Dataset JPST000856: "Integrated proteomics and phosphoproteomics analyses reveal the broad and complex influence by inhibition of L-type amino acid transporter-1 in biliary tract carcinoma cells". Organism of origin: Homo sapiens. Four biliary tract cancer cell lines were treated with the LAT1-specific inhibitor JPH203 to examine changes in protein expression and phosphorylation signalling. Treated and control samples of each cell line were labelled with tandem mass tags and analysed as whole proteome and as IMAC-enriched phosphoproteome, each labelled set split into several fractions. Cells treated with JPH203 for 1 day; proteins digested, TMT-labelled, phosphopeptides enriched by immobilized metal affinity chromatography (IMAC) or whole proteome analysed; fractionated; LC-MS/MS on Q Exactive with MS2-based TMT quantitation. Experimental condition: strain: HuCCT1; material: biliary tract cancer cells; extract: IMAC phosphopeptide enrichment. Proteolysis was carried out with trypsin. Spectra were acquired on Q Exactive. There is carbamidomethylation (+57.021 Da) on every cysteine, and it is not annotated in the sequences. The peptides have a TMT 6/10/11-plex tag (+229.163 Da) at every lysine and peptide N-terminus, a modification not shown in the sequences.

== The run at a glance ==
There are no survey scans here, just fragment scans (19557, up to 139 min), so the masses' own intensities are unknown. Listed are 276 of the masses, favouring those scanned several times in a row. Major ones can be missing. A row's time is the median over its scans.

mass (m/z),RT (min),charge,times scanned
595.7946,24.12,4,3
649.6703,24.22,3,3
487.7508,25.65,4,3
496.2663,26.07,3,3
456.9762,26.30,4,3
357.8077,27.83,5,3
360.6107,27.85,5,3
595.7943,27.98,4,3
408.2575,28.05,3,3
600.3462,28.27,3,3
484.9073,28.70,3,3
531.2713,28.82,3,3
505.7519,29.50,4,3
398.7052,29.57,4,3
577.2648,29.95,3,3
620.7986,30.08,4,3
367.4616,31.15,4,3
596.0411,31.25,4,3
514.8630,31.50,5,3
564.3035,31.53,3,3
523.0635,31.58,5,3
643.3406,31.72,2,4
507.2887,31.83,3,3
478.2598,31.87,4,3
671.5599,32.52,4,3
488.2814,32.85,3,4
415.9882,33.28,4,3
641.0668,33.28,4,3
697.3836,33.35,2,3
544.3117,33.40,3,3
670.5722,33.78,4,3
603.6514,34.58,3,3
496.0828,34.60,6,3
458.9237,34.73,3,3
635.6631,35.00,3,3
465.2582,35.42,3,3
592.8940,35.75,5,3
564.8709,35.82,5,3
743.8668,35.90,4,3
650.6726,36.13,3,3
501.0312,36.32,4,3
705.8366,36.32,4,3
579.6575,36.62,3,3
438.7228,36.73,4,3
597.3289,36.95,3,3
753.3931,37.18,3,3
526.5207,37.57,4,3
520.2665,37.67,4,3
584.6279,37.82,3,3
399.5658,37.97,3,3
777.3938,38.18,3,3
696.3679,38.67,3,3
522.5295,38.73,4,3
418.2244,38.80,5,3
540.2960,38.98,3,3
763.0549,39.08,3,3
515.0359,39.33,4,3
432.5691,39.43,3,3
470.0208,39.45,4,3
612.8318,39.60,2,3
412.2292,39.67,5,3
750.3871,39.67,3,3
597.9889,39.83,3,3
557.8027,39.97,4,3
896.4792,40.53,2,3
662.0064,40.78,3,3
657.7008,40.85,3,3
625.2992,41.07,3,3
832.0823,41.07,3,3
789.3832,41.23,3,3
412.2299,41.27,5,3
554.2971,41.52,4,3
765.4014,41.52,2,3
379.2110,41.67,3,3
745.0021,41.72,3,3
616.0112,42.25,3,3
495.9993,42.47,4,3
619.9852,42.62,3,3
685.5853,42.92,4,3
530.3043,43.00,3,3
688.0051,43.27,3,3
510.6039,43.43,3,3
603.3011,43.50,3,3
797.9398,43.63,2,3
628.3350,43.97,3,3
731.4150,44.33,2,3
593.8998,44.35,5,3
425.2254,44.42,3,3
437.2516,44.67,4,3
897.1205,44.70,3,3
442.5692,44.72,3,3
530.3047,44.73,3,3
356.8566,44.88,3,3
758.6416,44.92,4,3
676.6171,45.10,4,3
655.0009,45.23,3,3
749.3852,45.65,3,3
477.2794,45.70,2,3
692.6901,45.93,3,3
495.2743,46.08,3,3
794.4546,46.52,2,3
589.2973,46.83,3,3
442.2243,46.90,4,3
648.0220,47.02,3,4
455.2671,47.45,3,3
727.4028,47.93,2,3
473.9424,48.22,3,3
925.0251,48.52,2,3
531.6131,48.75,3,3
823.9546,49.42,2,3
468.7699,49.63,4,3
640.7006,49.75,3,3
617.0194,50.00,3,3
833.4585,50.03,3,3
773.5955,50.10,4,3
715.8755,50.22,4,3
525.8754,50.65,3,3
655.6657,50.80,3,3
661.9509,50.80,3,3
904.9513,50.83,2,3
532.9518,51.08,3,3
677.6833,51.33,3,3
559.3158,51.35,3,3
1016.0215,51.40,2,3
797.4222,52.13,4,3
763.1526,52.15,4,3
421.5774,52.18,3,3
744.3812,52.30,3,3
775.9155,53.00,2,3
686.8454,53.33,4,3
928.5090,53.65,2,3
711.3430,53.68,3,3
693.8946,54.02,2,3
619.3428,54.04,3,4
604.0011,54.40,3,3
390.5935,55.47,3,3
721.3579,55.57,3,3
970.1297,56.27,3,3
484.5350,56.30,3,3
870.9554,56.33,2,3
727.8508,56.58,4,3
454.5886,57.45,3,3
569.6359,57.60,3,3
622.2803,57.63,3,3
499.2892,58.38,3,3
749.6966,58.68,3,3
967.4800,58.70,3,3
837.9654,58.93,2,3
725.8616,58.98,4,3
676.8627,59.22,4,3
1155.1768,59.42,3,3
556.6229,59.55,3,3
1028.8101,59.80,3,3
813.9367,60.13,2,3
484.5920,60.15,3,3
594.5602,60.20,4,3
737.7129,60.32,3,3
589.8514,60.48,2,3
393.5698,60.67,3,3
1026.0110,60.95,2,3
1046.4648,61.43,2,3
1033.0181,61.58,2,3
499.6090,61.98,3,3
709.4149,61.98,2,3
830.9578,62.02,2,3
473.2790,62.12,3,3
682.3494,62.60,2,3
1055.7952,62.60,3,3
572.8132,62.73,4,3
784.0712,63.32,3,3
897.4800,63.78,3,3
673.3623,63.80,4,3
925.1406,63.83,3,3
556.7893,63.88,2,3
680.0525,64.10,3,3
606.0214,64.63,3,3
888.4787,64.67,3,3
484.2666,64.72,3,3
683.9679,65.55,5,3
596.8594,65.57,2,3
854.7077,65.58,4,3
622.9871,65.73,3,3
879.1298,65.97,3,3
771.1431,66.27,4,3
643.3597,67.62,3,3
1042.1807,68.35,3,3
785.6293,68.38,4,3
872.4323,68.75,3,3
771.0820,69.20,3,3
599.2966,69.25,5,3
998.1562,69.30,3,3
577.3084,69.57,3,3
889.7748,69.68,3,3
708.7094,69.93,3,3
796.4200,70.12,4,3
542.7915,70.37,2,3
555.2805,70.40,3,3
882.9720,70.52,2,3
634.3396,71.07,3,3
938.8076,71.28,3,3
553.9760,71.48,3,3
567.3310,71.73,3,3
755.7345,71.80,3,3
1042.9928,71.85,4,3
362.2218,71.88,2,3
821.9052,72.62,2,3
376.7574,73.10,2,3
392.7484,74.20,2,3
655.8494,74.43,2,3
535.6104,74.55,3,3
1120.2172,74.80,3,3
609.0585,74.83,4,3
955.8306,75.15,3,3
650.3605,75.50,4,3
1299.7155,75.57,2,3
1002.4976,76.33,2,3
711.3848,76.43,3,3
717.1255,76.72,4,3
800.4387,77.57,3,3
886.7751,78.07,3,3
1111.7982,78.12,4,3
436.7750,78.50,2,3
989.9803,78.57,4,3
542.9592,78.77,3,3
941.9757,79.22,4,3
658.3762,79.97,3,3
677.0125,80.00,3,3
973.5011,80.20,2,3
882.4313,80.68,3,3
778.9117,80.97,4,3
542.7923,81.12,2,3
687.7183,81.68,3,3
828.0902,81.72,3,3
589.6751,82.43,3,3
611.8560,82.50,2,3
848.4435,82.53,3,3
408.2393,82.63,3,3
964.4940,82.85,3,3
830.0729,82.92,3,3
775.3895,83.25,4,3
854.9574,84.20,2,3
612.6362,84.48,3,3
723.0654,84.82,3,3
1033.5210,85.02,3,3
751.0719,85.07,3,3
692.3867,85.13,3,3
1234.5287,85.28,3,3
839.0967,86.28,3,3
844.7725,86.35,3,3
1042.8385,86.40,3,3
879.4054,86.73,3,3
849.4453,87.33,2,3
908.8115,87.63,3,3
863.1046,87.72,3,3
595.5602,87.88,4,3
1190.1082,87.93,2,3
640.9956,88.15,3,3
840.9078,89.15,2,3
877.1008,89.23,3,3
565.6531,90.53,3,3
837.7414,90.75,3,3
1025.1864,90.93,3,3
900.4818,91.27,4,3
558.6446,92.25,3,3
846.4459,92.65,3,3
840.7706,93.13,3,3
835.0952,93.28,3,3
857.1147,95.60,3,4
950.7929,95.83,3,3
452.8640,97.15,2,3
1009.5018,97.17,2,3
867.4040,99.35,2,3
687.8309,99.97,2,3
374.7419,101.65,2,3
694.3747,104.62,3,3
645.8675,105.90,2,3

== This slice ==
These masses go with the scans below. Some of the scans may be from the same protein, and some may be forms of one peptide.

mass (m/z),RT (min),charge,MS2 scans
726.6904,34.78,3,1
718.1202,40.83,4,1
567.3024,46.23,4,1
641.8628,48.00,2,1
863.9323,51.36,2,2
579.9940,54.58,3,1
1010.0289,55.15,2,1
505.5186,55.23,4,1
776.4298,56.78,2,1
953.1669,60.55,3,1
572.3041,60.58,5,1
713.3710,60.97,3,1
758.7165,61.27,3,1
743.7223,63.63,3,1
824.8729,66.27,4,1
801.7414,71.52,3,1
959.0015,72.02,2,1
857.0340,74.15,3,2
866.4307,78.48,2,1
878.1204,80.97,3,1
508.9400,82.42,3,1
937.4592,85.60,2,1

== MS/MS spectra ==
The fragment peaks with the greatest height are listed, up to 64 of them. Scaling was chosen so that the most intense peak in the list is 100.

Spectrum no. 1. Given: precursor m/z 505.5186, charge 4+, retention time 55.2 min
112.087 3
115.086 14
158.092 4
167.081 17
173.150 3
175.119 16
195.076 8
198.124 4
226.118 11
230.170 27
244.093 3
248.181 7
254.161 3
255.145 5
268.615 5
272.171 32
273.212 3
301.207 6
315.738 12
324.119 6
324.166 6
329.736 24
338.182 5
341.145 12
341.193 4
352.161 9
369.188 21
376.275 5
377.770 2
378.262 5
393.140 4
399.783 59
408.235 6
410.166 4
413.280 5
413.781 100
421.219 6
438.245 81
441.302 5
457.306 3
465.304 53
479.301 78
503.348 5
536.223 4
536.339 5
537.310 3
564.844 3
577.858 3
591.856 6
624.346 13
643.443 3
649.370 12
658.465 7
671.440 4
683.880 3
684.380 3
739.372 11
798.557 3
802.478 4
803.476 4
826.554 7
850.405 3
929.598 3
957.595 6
Match: AKPAMPQDSVPS(ph)PR (confidence 0.99)
Protein: ATP-citrate synthase (ACLY, P53396)
Ions assigned:
112.087  R-NH3 immonium
158.092  y1-NH3
175.119  y1
198.124  int PQ-CO
226.118  int PQ
230.170  cleaved tag
244.093  int QD
254.161  y2-H2O
255.145  y2-NH3
268.615  y4^2+
272.171  y2
273.212  a1
301.207  b1
329.736  b2^2+
341.145  int PQD
341.193  y3-H3PO4
378.262  b3^2+
413.781  b4^2+
438.245  y4-H3PO4
479.301  b5^2+
536.223  y4
537.310  y5-H3PO4
591.856  b7^2+
624.346  y6-H3PO4
649.370  b8^2+
658.465  b2
683.880  b9-H2O^2+
684.380  b9-H2O^2+ 13C
739.372  y7-H3PO4
798.557  a4
826.554  b4
929.598  a5
957.595  b5

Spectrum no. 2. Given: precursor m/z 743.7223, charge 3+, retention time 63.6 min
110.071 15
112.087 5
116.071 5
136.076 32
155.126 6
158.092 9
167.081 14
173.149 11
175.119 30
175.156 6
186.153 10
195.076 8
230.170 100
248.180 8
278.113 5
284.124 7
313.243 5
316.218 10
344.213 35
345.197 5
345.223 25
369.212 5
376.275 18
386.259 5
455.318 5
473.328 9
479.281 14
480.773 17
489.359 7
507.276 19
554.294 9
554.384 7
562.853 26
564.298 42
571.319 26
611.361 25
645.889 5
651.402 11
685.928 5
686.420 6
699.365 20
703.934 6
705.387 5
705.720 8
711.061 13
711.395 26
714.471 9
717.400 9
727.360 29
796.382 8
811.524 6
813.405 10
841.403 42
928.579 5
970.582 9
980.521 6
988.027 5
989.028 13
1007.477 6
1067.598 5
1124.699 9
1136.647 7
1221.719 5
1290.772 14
Match: NYGYNPS(ph)PVKPEGLR (confidence 0.99)
Protein: Histone-lysine N-methyltransferase SETDB1 (SETDB1, Q15047)
Ions assigned:
112.087  R-NH3 immonium
136.076  Y immonium
158.092  y1-NH3
175.119  y1
230.170  cleaved tag
278.113  int YN
284.124  int PEG
316.218  a1
344.213  b1
345.223  y3
455.318  int KP
479.281  a2
507.276  b2
554.294  y5-NH3
554.384  int PVK
562.853  y8^2+
564.298  b3
571.319  y5
645.889  y10-H3PO4^2+
699.365  a4
711.061  prec-H3PO4^3+
711.395  prec-H3PO4^3+ 13C
727.360  b4
813.405  a5
841.403  b5
928.579  y6
1007.477  b7-H3PO4
1124.699  y8
1290.772  y10-H3PO4

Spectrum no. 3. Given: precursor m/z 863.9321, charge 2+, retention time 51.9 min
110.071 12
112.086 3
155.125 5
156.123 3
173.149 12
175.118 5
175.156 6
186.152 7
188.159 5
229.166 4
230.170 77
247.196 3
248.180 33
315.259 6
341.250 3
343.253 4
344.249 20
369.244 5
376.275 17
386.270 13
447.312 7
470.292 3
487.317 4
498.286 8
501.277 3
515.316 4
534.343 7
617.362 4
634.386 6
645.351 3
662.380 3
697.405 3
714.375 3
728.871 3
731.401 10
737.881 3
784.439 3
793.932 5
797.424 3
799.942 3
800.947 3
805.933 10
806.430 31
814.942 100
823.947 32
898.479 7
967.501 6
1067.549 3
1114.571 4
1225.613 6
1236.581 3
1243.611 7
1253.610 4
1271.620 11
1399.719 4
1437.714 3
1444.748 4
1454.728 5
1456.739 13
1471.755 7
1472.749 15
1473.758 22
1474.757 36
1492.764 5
Match: REFS(ph)GGSYSAK (confidence 0.98)
Protein: Serine/threonine-protein kinase MRCK alpha (CDC42BPA, Q5VT25)
Ions assigned:
112.086  R-NH3 immonium
230.170  cleaved tag
376.275  y1
386.270  b1
447.312  y2
487.317  a2
498.286  b2-NH3
515.316  b2
534.343  y3
634.386  a3
645.351  b3-NH3
662.380  b3
697.405  y4
731.401  b4-H3PO4
784.439  y5
814.942  prec-H3PO4^2+
898.479  y7
967.501  y8-H3PO4
1114.571  y9-H3PO4
1243.611  y10-H3PO4
1253.610  b10-H3PO4

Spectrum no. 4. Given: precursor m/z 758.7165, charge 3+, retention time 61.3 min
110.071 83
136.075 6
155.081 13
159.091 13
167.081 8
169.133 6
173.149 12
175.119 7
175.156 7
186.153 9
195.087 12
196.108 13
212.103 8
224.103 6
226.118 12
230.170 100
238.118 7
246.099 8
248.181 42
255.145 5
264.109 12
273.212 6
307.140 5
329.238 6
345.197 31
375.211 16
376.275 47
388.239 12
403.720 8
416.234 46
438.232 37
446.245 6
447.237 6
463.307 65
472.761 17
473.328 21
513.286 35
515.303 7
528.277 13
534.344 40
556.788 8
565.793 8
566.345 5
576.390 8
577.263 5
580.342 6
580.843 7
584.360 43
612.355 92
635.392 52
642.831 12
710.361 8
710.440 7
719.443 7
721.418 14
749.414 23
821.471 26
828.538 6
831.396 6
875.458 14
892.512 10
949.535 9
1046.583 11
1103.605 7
Match: DAPVHGS(ph)PTGPGAWTASK (confidence 0.98)
Protein: Programmed cell death protein 2-like (PDCD2L, Q9BRP1)
Ions assigned:
110.071  H immonium
155.081  int GP
159.091  W immonium
195.087  int HG
212.103  int GPG
226.118  int PGA
230.170  cleaved tag
345.197  b1
375.211  b5^2+
376.275  y1
388.239  a2
403.720  b6^2+
416.234  b2
438.232  b7-H3PO4^2+
463.307  y2
513.286  b3
534.344  y3
565.793  b10-H3PO4^2+
577.263  b9-H2O^2+
584.360  a4
612.355  b4
635.392  y4
642.831  b12-H3PO4^2+
721.418  a5
749.414  b5
821.471  y5
875.458  b7-H3PO4
892.512  y6
949.535  y7
1046.583  y8
1103.605  y9

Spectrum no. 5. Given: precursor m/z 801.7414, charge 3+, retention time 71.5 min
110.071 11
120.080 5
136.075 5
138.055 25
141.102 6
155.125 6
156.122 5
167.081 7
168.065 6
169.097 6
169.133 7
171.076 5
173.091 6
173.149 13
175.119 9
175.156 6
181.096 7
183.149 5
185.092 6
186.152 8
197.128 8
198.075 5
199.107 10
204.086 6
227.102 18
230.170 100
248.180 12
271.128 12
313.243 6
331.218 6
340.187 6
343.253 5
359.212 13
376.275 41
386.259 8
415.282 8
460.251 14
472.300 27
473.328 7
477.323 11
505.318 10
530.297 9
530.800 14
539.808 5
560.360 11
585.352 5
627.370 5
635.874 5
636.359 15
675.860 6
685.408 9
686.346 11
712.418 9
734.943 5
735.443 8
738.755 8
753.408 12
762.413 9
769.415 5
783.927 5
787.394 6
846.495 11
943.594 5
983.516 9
Match: unknown

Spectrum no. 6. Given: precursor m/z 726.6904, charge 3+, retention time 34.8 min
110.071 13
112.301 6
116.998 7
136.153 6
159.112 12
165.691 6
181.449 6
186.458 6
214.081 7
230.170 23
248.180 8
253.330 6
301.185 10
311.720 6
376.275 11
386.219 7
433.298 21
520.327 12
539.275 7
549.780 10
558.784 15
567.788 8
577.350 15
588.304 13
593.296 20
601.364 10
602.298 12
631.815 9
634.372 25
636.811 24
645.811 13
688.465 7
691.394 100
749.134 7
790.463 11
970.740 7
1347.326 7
Match: RTNST(ph)GGSSGSSVGGGSGK (confidence 0.35) or RTNSTGGSSGS(ph)SVGGGSGK (confidence 0.35) or RTNS(ph)TGGSSGSSVGGGSGK (confidence 0.15) or RTNSTGGSSGSS(ph)VGGGSGK (confidence 0.05)
Same sequence; the site is what is uncertain.
Protein: ELKS/Rab6-interacting/CAST family member 1 (ERC1, Q8IUD2)
Ions assigned for the first candidate:
230.170  cleaved tag
301.185  b3^2+
376.275  y1
386.219  b5-H3PO4^2+
433.298  y2
520.327  y3
558.784  b10-H3PO4^2+
577.350  y4
601.364  b3
602.298  b11-H3PO4^2+
634.372  y5
645.811  b12-H3PO4^2+
691.394  y6
790.463  y7

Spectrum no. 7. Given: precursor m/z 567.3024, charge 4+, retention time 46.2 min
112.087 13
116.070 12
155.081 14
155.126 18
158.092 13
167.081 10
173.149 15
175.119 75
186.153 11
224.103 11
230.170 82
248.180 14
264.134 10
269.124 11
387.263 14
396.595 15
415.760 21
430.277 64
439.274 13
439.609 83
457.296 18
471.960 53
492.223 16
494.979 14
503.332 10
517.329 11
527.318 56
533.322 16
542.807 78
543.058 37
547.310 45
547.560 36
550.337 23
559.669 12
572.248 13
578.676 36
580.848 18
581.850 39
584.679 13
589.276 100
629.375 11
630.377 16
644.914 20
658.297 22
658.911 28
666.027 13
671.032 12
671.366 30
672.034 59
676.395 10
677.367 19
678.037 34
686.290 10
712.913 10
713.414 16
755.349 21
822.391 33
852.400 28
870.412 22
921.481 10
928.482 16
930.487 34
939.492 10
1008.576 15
Match: GKGEKEPPS(ph)PGMER (confidence 0.99)
Protein: Ribosomal RNA processing protein 1 homolog A (RRP1, P56182)
Ions assigned:
112.087  R-NH3 immonium
158.092  y1-NH3
175.119  y1
230.170  cleaved tag
396.595  b5^3+
415.760  b4^2+
439.609  b6^3+
471.960  b7^3+
492.223  y4
542.807  prec-H3PO4^4+
543.058  prec-H3PO4^4+ 13C
572.248  y5-NH3
589.276  y5
658.297  y6-H3PO4
658.911  b6^2+
755.349  y7-H3PO4
852.400  y8-H3PO4

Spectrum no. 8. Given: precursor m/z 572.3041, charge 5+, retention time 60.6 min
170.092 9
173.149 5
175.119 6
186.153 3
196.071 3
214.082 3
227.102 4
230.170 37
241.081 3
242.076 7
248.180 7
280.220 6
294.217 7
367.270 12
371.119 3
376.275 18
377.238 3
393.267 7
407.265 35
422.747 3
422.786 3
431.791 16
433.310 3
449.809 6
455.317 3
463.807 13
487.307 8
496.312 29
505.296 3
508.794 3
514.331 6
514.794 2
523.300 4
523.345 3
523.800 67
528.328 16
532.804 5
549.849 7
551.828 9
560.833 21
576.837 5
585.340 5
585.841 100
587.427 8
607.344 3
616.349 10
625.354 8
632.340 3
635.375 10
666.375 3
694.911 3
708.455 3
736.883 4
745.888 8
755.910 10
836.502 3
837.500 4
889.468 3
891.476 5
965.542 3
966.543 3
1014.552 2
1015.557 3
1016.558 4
Match: KPEIEDVGS(ph)DEEEEKK (confidence 0.99)
Protein: Heat shock protein HSP 90-alpha (HSP90AA1, P07900) (or a close relative)
Ions assigned:
227.102  int PE
230.170  cleaved tag
294.217  b1^2+
367.270  y2^2+
376.275  y1
407.265  b3^2+
422.786  y3-H2O^2+
431.791  y3^2+
463.807  b4^2+
487.307  y4-H2O^2+
496.312  y4^2+
528.328  b5^2+
551.828  y5-H2O^2+
560.833  y5^2+
576.837  b6-H2O^2+
585.841  b6^2+
587.427  b1
616.349  y6-H2O^2+
625.354  y6^2+
635.375  b7^2+
745.888  y9-H3PO4^2+
755.910  b10-H3PO4^2+

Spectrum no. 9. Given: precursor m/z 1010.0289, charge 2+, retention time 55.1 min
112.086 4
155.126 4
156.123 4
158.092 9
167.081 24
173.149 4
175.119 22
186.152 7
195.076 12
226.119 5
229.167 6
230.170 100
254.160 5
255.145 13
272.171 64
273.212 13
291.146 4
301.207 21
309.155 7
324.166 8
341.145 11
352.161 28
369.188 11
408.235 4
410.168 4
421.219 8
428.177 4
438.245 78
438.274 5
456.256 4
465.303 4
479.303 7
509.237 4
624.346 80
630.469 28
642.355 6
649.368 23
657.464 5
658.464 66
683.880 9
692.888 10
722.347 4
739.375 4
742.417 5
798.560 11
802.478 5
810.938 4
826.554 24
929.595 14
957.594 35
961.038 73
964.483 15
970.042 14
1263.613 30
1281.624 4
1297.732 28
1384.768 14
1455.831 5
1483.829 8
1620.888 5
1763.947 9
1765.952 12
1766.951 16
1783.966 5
The same neutral mass as scan 1, in a different charge state and at about the same time. Recurring here: scan 1's b1, b2, b4, b5, b8^2+, y1 and y2.
Match: AKPAMPQDSVPS(ph)PR (confidence 0.99)
Protein: ATP-citrate synthase (ACLY, P53396)
Ions assigned:
112.086  R-NH3 immonium
158.092  y1-NH3
175.119  y1
226.119  int PQ
230.170  cleaved tag
254.160  y2-H2O
255.145  y2-NH3
272.171  y2
273.212  a1
301.207  b1
341.145  int PQD
428.177  int PQDS
438.245  y4-H3PO4
624.346  y6-H3PO4
630.469  a2
649.368  b8^2+
658.464  b2
683.880  b9-H2O^2+
692.888  b9^2+
739.375  y7-H3PO4
742.417  b10^2+
798.560  a4
810.938  y13-H3PO4^2+
826.554  b4
929.595  a5
957.594  b5
961.038  prec-H3PO4^2+
964.483  y9-H3PO4
1263.613  y12-H3PO4
1297.732  b8
1384.768  b9
1455.831  a10
1483.829  b10

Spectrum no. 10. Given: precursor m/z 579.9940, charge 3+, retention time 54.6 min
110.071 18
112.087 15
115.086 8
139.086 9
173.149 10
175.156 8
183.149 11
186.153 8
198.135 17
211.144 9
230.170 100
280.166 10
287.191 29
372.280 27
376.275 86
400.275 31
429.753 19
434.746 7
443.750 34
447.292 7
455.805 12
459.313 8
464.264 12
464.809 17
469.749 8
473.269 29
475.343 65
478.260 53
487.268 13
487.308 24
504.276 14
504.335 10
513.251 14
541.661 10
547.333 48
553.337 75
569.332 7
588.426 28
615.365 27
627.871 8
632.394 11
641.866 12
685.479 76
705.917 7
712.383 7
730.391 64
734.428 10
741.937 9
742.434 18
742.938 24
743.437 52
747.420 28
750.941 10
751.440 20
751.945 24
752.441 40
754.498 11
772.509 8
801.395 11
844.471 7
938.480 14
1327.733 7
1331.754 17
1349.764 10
Match: GISQDRS(ph)PLVK (confidence 0.99)
Protein: Rho GTPase-activating protein 21 (ARHGAP21, Q5T5U3)
Ions assigned:
112.087  R-NH3 immonium
183.149  int PL-CO
211.144  int PL
230.170  cleaved tag
287.191  b1
372.280  a2
376.275  y1
400.275  b2
434.746  b6-H2O^2+
443.750  b6^2+
455.805  y6-H3PO4^2+
459.313  a3
475.343  y2
478.260  b7-H3PO4^2+
487.308  b3
547.333  prec-H3PO4^3+
588.426  y3
615.365  b4
685.479  y4
712.383  b5-H2O
730.391  b5
754.498  y5-H3PO4

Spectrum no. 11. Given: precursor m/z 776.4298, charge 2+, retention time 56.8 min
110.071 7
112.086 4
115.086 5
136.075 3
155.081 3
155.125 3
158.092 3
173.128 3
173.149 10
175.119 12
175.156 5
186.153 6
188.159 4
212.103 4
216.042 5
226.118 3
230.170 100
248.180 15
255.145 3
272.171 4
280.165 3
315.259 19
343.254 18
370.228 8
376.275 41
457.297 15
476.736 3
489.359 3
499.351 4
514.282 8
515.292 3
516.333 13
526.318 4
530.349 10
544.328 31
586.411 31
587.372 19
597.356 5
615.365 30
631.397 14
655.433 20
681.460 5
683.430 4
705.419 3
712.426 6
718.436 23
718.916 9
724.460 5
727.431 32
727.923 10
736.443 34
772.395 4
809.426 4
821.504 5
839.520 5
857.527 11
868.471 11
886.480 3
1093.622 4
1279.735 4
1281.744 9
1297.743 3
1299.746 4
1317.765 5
Match: INSAPSS(ph)PIK (confidence 0.95)
Protein: Transcription factor E2F8 (E2F8, A0AVK6)
Ions assigned:
230.170  cleaved tag
315.259  a1
343.254  b1
376.275  y1
457.297  b2
489.359  y2
516.333  a3
526.318  b3-H2O
544.328  b3
586.411  y3
587.372  a4
597.356  b4-H2O
615.365  b4
655.433  y4-H3PO4
839.520  y6-H3PO4
868.471  b7-H3PO4

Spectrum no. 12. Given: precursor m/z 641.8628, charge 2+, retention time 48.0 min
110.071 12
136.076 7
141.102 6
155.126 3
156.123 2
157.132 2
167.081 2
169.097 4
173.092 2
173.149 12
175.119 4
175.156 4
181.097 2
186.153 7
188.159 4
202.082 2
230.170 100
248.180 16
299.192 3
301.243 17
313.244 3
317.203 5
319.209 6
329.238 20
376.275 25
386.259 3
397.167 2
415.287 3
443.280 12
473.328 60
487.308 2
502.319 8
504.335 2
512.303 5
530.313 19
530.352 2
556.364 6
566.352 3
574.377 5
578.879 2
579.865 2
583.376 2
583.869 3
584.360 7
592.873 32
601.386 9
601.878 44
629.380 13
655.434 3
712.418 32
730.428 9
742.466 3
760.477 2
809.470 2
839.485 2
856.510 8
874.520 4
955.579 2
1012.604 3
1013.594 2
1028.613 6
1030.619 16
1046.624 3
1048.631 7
Match: VNSVT(ph)PK (confidence 0.99)
Protein: Zinc finger protein 280C (ZNF280C, Q8ND82)
Ions assigned:
202.082  int NS
230.170  cleaved tag
301.243  a1
329.238  b1
376.275  y1
415.287  a2
443.280  b2
473.328  y2
502.319  a3
512.303  b3-H2O
530.313  b3
556.364  y3-H3PO4
592.873  prec-H3PO4^2+
601.386  a4
629.380  b4
655.434  y4-H3PO4
712.418  b5-H3PO4
742.466  y5-H3PO4
809.470  b6-H3PO4
856.510  y6-H3PO4

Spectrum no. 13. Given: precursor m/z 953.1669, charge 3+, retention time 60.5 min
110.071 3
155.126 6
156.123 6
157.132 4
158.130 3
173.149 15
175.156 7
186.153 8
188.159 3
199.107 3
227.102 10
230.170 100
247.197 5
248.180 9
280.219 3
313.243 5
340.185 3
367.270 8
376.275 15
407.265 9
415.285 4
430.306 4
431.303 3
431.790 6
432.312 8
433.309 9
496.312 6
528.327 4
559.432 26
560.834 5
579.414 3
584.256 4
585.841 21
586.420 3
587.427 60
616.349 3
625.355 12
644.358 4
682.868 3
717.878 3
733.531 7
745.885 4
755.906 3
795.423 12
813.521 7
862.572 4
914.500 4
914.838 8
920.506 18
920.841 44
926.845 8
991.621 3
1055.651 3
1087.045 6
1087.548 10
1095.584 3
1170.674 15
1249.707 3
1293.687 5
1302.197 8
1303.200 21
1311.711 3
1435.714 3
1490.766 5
Same neutral mass as scan 8, in a different charge state and at about the same time. Shared peaks include that scan's b5^2+, b6^2+, y1, y2^2+, y3^2+, y4^2+, y5^2+ and y6^2+.
Match: KPEIEDVGS(ph)DEEEEKK (confidence 0.99)
Protein: Heat shock protein HSP 90-alpha (HSP90AA1, P07900) (or a close relative)
Ions assigned:
199.107  int PE-CO
227.102  int PE
230.170  cleaved tag
340.185  int PEI
367.270  y2^2+
376.275  y1
407.265  b3^2+
431.790  y3^2+
496.312  y4^2+
528.327  b5^2+
559.432  a1
560.834  y5^2+
584.256  int PEIED
585.841  b6^2+
587.427  b1
616.349  y6-H2O^2+
625.355  y6^2+
682.868  y7^2+
733.531  y2
745.885  y9-H3PO4^2+
755.906  b10-H3PO4^2+
795.423  y10-H3PO4^2+
813.521  b3
862.572  y3
920.506  prec-H3PO4^3+
920.841  prec-H3PO4^3+ 13C
991.621  y4
1055.651  b5
1087.045  y15-H3PO4^2+
1087.548  y15-H3PO4^2+ 13C
1170.674  b6
1249.707  y6
1490.766  y9-H3PO4

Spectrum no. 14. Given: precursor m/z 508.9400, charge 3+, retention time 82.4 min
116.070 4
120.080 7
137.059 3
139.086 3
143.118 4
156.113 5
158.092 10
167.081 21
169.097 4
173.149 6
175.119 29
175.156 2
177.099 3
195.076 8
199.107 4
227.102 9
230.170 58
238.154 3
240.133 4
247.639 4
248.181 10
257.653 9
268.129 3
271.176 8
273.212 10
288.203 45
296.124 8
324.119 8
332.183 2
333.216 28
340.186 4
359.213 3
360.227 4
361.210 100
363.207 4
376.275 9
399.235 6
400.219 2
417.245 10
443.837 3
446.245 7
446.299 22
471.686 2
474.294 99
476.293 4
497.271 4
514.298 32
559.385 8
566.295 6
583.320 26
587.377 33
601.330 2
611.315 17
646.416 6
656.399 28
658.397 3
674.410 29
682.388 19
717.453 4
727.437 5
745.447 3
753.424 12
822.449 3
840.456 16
Match: MLISAVS(ph)PEIR (confidence 0.99)
Protein: Transcription factor E2F8 (E2F8, A0AVK6)
Ions assigned:
158.092  y1-NH3
175.119  y1
199.107  int PE-CO
227.102  int PE
230.170  cleaved tag
257.653  y4^2+
271.176  y2-NH3
288.203  y2
333.216  a1
340.186  int PEI
361.210  b1
399.235  y3-H2O
400.219  y3-NH3
417.245  y3
446.299  a2
474.294  b2
497.271  y4-NH3
514.298  y4
559.385  a3
583.320  y5-H3PO4
587.377  b3
646.416  a4
656.399  b4-H2O
674.410  b4
682.388  y6-H3PO4
717.453  a5
727.437  b5-H2O
745.447  b5
753.424  y7-H3PO4
840.456  y8-H3PO4

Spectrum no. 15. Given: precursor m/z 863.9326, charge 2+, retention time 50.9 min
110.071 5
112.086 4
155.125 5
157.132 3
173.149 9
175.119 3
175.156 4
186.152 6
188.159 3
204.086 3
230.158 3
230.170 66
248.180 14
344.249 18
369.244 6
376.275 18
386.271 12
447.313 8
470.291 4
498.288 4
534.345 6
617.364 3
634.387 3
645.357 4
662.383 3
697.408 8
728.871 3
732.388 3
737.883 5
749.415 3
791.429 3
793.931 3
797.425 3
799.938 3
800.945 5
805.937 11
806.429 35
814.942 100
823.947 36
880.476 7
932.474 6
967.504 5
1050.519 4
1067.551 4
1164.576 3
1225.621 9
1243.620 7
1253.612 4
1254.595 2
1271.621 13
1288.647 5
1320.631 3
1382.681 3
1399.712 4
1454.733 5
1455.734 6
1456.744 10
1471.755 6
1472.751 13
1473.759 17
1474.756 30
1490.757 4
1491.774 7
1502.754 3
The same precursor as scan 3. A modification may sit on another residue here, which would move the fragments between the two sites. Recurring here: scan 3's b1, b3, y1, y2, y3 and y4.
Match: REFSGGS(ph)YSAK (confidence 0.99)
Protein: Serine/threonine-protein kinase MRCK alpha (CDC42BPA, Q5VT25)
Ions assigned:
112.086  R-NH3 immonium
230.170  cleaved tag
376.275  y1
386.271  b1
447.313  y2
498.288  b2-NH3
534.345  y3
634.387  a3
645.357  b3-NH3
662.383  b3
697.408  y4
732.388  b4-NH3
749.415  b4
806.429  b5
814.942  prec-H3PO4^2+
880.476  y7-H3PO4
932.474  b7-H3PO4
967.504  y8-H3PO4
1243.620  y10-H3PO4
1253.612  b10-H3PO4

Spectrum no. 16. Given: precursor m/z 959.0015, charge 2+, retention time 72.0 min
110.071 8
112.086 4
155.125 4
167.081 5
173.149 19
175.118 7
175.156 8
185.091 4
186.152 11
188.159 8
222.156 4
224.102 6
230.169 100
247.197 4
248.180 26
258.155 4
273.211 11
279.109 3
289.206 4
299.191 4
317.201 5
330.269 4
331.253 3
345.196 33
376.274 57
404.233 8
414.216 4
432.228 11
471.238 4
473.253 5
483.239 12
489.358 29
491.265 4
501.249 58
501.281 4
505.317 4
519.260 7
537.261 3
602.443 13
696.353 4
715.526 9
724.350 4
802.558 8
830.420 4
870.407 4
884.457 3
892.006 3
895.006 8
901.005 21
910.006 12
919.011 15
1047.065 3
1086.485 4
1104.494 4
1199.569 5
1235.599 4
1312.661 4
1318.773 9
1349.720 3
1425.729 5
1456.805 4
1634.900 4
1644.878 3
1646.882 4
Match: DSS(ph)PGSSSTSLLIK (confidence 0.60) or DSSPGSS(ph)STSLLIK (confidence 0.10) or DSSPGS(ph)SSTSLLIK (confidence 0.10) or DSSPGSSS(ph)TSLLIK (confidence 0.05)
Same sequence; the site is what is uncertain.
Protein: M-phase phosphoprotein 9 (MPHOSPH9, Q99550)
Ions assigned for the first candidate:
230.169  cleaved tag
317.201  a1
345.196  b1
376.274  y1
404.233  a2
414.216  b2-H2O
432.228  b2
489.358  y2
501.249  b3-H3PO4
602.443  y3
715.526  y4
802.558  y5
910.006  prec-H3PO4^2+
1104.494  b10-H3PO4
1318.773  y11

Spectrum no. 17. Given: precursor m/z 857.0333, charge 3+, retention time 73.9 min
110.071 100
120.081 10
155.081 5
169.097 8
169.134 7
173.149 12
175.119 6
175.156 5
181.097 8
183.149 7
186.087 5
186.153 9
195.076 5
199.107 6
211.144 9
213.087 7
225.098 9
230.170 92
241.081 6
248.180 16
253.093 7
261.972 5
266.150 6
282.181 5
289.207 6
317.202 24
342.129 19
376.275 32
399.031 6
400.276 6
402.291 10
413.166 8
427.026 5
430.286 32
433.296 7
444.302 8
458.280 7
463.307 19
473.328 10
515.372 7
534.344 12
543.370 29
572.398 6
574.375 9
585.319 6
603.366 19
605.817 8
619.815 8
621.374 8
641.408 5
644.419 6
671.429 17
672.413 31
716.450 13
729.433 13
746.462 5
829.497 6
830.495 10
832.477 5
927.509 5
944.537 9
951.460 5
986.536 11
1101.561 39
Match: not identified

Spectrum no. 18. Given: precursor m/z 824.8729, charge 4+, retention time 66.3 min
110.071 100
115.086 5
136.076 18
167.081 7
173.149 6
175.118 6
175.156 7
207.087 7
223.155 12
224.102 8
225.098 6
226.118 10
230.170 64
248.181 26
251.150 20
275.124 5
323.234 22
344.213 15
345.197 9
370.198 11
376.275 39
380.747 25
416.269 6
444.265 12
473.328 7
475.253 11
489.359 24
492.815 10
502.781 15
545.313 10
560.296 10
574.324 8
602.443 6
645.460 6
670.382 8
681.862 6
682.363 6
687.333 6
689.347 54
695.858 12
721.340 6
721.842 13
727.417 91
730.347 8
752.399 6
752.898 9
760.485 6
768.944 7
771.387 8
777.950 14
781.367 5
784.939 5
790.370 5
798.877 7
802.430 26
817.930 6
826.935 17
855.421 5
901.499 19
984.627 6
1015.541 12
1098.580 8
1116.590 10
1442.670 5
Match: NMVDLVNTHHLHS(ph)S(ph)SDDEDDRLK as its M+1 isotope (confidence 0.40) or NMVDLVNTHHLHSS(ph)S(ph)DDEDDRLK as its M+1 isotope (confidence 0.30) or NMVDLVNTHHLHS(ph)SS(ph)DDEDDRLK as its M+1 isotope (confidence 0.30)
Same sequence; the site is what is uncertain.
Protein: Serine/threonine-protein phosphatase 6 regulatory subunit 1 (PPP6R1, Q9UPN7)
Ions assigned for the first candidate:
110.071  H immonium
223.155  int HL-CO
230.170  cleaved tag
251.150  int HL
275.124  int HH
323.234  y3^2+
344.213  b1
376.275  y1
380.747  y4^2+
475.253  b2
489.359  y2
502.781  y6^2+
560.296  y7^2+
574.324  b3
645.460  y3
689.347  b4
695.858  b10^2+
752.399  b11^2+
752.898  b11^2+ 13C
760.485  y4
802.430  b5
901.499  b6
1015.541  b7
1098.580  b8-H2O
1116.590  b8

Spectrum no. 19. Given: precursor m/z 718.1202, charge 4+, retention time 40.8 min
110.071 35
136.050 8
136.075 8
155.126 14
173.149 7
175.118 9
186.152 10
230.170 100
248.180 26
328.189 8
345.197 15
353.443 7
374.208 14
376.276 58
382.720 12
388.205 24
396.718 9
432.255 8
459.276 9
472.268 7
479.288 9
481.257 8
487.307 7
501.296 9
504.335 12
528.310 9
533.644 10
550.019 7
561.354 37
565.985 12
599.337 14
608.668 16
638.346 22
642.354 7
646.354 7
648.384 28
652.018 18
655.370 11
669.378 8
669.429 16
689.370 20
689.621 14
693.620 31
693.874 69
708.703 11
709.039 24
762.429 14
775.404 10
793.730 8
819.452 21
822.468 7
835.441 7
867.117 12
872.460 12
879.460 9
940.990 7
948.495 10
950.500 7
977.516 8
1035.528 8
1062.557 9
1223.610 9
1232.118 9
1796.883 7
Match: DRPGHVSQKYS(ph)QEGNSGQK (confidence 0.50) or DRPGHVS(ph)QKYSQEGNSGQK (confidence 0.45)
Same sequence; the site is what is uncertain.
Protein: RNA-binding protein 12B (RBM12B, Q8IXT5)
Ions assigned for the first candidate:
110.071  H immonium
136.075  Y immonium
230.170  cleaved tag
328.189  b4^2+
345.197  b1
376.276  y1
388.205  b5-NH3^2+
396.718  b5^2+
481.257  b7-NH3^2+
487.307  y2-NH3
501.296  b2
504.335  y2
561.354  y3
638.346  b4-NH3
648.384  y4
655.370  b4
693.620  prec-H3PO4^4+
693.874  prec-H3PO4^4+ 13C
762.429  y5
775.404  b5-NH3
819.452  y6
940.990  y13-H3PO4^2+
948.495  y7
1062.557  b15-H3PO4^2+

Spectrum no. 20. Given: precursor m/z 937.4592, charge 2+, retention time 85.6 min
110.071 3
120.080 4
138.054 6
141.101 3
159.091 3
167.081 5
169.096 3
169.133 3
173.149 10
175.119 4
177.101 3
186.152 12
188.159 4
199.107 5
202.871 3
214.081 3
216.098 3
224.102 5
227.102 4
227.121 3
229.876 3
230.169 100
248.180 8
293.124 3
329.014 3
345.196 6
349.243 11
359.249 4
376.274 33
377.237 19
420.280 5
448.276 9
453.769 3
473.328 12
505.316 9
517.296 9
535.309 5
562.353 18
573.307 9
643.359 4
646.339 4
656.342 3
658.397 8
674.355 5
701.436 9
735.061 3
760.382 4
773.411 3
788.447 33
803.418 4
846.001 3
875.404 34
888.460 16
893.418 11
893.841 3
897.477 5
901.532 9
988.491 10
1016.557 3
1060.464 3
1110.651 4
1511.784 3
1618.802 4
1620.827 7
Match: FAS(ph)ENDLPEWK (confidence 0.99)
Protein: Ran-specific GTPase-activating protein (RANBP1, P43487)
Ions assigned:
120.080  F immonium
159.091  W immonium
199.107  int PE-CO
227.102  int PE
230.169  cleaved tag
349.243  a1
359.249  y1-NH3
376.274  y1
377.237  b1
420.280  a2
448.276  b2
517.296  b3-H3PO4
562.353  y2
646.339  b4-H3PO4
760.382  b5-H3PO4
788.447  y4
875.404  b6-H3PO4
888.460  prec-H3PO4^2+
901.532  y5
988.491  b7-H3PO4
1016.557  y6

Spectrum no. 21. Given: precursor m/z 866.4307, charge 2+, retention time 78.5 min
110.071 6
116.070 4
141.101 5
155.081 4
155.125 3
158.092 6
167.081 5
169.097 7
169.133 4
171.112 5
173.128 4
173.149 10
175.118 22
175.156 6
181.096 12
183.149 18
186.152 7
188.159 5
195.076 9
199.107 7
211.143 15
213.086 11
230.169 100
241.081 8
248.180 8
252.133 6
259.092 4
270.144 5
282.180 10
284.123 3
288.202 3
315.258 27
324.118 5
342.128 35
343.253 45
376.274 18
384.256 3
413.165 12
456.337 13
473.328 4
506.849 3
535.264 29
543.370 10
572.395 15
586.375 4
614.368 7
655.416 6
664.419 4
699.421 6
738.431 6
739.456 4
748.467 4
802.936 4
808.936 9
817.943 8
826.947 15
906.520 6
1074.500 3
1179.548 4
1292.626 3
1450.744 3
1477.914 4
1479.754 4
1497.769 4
Match: LLSS(ph)SLTADCSLR (confidence 0.50) or LLSSS(ph)LTADCSLR (confidence 0.35) or LLSSSLT(ph)ADCSLR (confidence 0.10)
Same sequence; the site is what is uncertain.
Protein: N-alpha-acetyltransferase 30 (NAA30, Q147X3)
Ions assigned for the first candidate:
158.092  y1-NH3
175.118  y1
230.169  cleaved tag
288.202  y2
315.258  a1
343.253  b1
456.337  b2
535.264  y4
543.370  b3
699.421  b5-H3PO4

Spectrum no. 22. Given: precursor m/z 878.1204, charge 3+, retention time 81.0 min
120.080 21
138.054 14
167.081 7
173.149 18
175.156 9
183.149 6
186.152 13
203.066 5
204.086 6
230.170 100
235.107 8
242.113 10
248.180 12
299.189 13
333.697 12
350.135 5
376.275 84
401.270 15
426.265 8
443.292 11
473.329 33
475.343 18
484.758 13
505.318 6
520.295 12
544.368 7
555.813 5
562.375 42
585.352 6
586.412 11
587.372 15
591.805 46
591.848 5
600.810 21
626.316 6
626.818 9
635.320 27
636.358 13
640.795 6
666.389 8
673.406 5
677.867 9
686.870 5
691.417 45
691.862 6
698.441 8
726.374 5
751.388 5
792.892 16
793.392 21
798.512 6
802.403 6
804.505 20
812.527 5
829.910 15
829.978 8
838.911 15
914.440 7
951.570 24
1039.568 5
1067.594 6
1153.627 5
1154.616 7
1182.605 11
Match: GRPGS(ph)GTSGVDSLSNFIESVK (confidence 0.75) or GRPGSGTS(ph)GVDSLSNFIESVK (confidence 0.15) or GRPGSGT(ph)SGVDSLSNFIESVK (confidence 0.05)
Same sequence; the site is what is uncertain.
Protein: RNA-binding protein 12B (RBM12B, Q8IXT5)
Ions assigned for the first candidate:
120.080  F immonium
203.066  int DS
230.170  cleaved tag
299.189  b4^2+
333.697  b5-H3PO4^2+
376.275  y1
426.265  b2-NH3
443.292  b2
475.343  y2
484.758  b9-H3PO4^2+
544.368  y3-H2O
562.375  y3
591.805  b11-H3PO4^2+
635.320  b12-H3PO4^2+
640.795  b11^2+
666.389  b5-H3PO4
673.406  y4-H2O
691.417  y4
691.862  b13-H3PO4^2+
804.505  y5
951.570  y6
1182.605  b11-H3PO4

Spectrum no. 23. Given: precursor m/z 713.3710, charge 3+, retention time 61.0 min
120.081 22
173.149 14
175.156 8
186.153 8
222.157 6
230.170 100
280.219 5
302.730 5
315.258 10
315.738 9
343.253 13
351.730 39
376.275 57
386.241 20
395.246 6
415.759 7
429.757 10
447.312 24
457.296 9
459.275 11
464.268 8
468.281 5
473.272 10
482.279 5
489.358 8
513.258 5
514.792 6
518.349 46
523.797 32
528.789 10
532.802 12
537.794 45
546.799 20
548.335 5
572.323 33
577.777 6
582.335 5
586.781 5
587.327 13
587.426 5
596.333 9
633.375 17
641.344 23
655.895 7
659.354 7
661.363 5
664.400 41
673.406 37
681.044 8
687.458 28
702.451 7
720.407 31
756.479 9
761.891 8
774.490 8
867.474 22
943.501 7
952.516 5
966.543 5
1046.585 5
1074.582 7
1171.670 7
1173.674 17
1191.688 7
Match: KDS(ph)SSEVFSDAAK (confidence 0.60) or KDSS(ph)SEVFSDAAK (confidence 0.35)
Same sequence; the site is what is uncertain.
Protein: Rho GTPase-activating protein 21 (ARHGAP21, Q5T5U3)
Ions assigned for the first candidate:
120.081  F immonium
230.170  cleaved tag
351.730  b2^2+
376.275  y1
386.241  b3-H3PO4^2+
429.757  b4-H3PO4^2+
447.312  y2
473.272  b5-H3PO4^2+
513.258  b5-H2O^2+
518.349  y3
537.794  b6-H3PO4^2+
577.777  b6-H2O^2+
586.781  b6^2+
587.327  b7-H3PO4^2+
587.426  b1
633.375  y4
702.451  b2
720.407  y5
761.891  b10-H3PO4^2+
867.474  y6
966.543  y7
1074.582  b6-H3PO4

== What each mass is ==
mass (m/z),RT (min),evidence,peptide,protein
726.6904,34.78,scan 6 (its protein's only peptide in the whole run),RTNST(ph)GGSSGSSVGGGSGK (site uncertain),ERC1 (rests on one peptide)
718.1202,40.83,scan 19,DRPGHVSQKYS(ph)QEGNSGQK (site uncertain),RBM12B
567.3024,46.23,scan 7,GKGEKEPPS(ph)PGMER,RRP1
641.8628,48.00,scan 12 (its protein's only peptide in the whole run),VNSVT(ph)PK,ZNF280C (rests on one peptide)
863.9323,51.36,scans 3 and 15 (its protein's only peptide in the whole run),REFSGGS(ph)YSAK,CDC42BPA (rests on one peptide)
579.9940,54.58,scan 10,GISQDRS(ph)PLVK,ARHGAP21
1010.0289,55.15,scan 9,AKPAMPQDSVPS(ph)PR,ACLY
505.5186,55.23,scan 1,AKPAMPQDSVPS(ph)PR,ACLY
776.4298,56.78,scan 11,INSAPSS(ph)PIK,E2F8
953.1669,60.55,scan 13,KPEIEDVGS(ph)DEEEEKK,HSP90AA1 (or a close relative)
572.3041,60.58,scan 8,KPEIEDVGS(ph)DEEEEKK,HSP90AA1 (or a close relative)
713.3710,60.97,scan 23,KDS(ph)SSEVFSDAAK (site uncertain),ARHGAP21
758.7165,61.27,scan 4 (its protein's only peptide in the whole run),DAPVHGS(ph)PTGPGAWTASK,PDCD2L (rests on one peptide)
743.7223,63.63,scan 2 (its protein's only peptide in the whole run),NYGYNPS(ph)PVKPEGLR,SETDB1 (rests on one peptide)
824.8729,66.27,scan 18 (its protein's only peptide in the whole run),NMVDLVNTHHLHS(ph)S(ph)SDDEDDRLK as its M+1 isotope (site uncertain),PPP6R1 (rests on one peptide)
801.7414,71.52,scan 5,unknown,-
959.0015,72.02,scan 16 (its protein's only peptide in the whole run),DSS(ph)PGSSSTSLLIK (site uncertain),MPHOSPH9 (rests on one peptide)
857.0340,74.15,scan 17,unknown,-
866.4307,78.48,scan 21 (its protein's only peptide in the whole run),LLSS(ph)SLTADCSLR (site uncertain),NAA30 (rests on one peptide)
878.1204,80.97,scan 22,GRPGS(ph)GTSGVDSLSNFIESVK (site uncertain),RBM12B
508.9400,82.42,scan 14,MLISAVS(ph)PEIR,E2F8
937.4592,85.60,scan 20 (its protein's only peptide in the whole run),FAS(ph)ENDLPEWK,RANBP1 (rests on one peptide)

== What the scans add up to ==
- Scans 10 and 23: 2 peptides of Rho GTPase-activating protein 21 (ARHGAP21, Q5T5U3). These scans cover residues 610-620 and 922-934 of its 1958 residues.
- Scans 11 and 14: 2 peptides of Transcription factor E2F8 (E2F8, A0AVK6). These scans cover residues 65-75 and 411-420 of its 867 residues.
- Scans 19 and 22: 2 peptides of RNA-binding protein 12B (RBM12B, Q8IXT5). These scans cover residues 94-114 and 381-399 of its 1001 residues.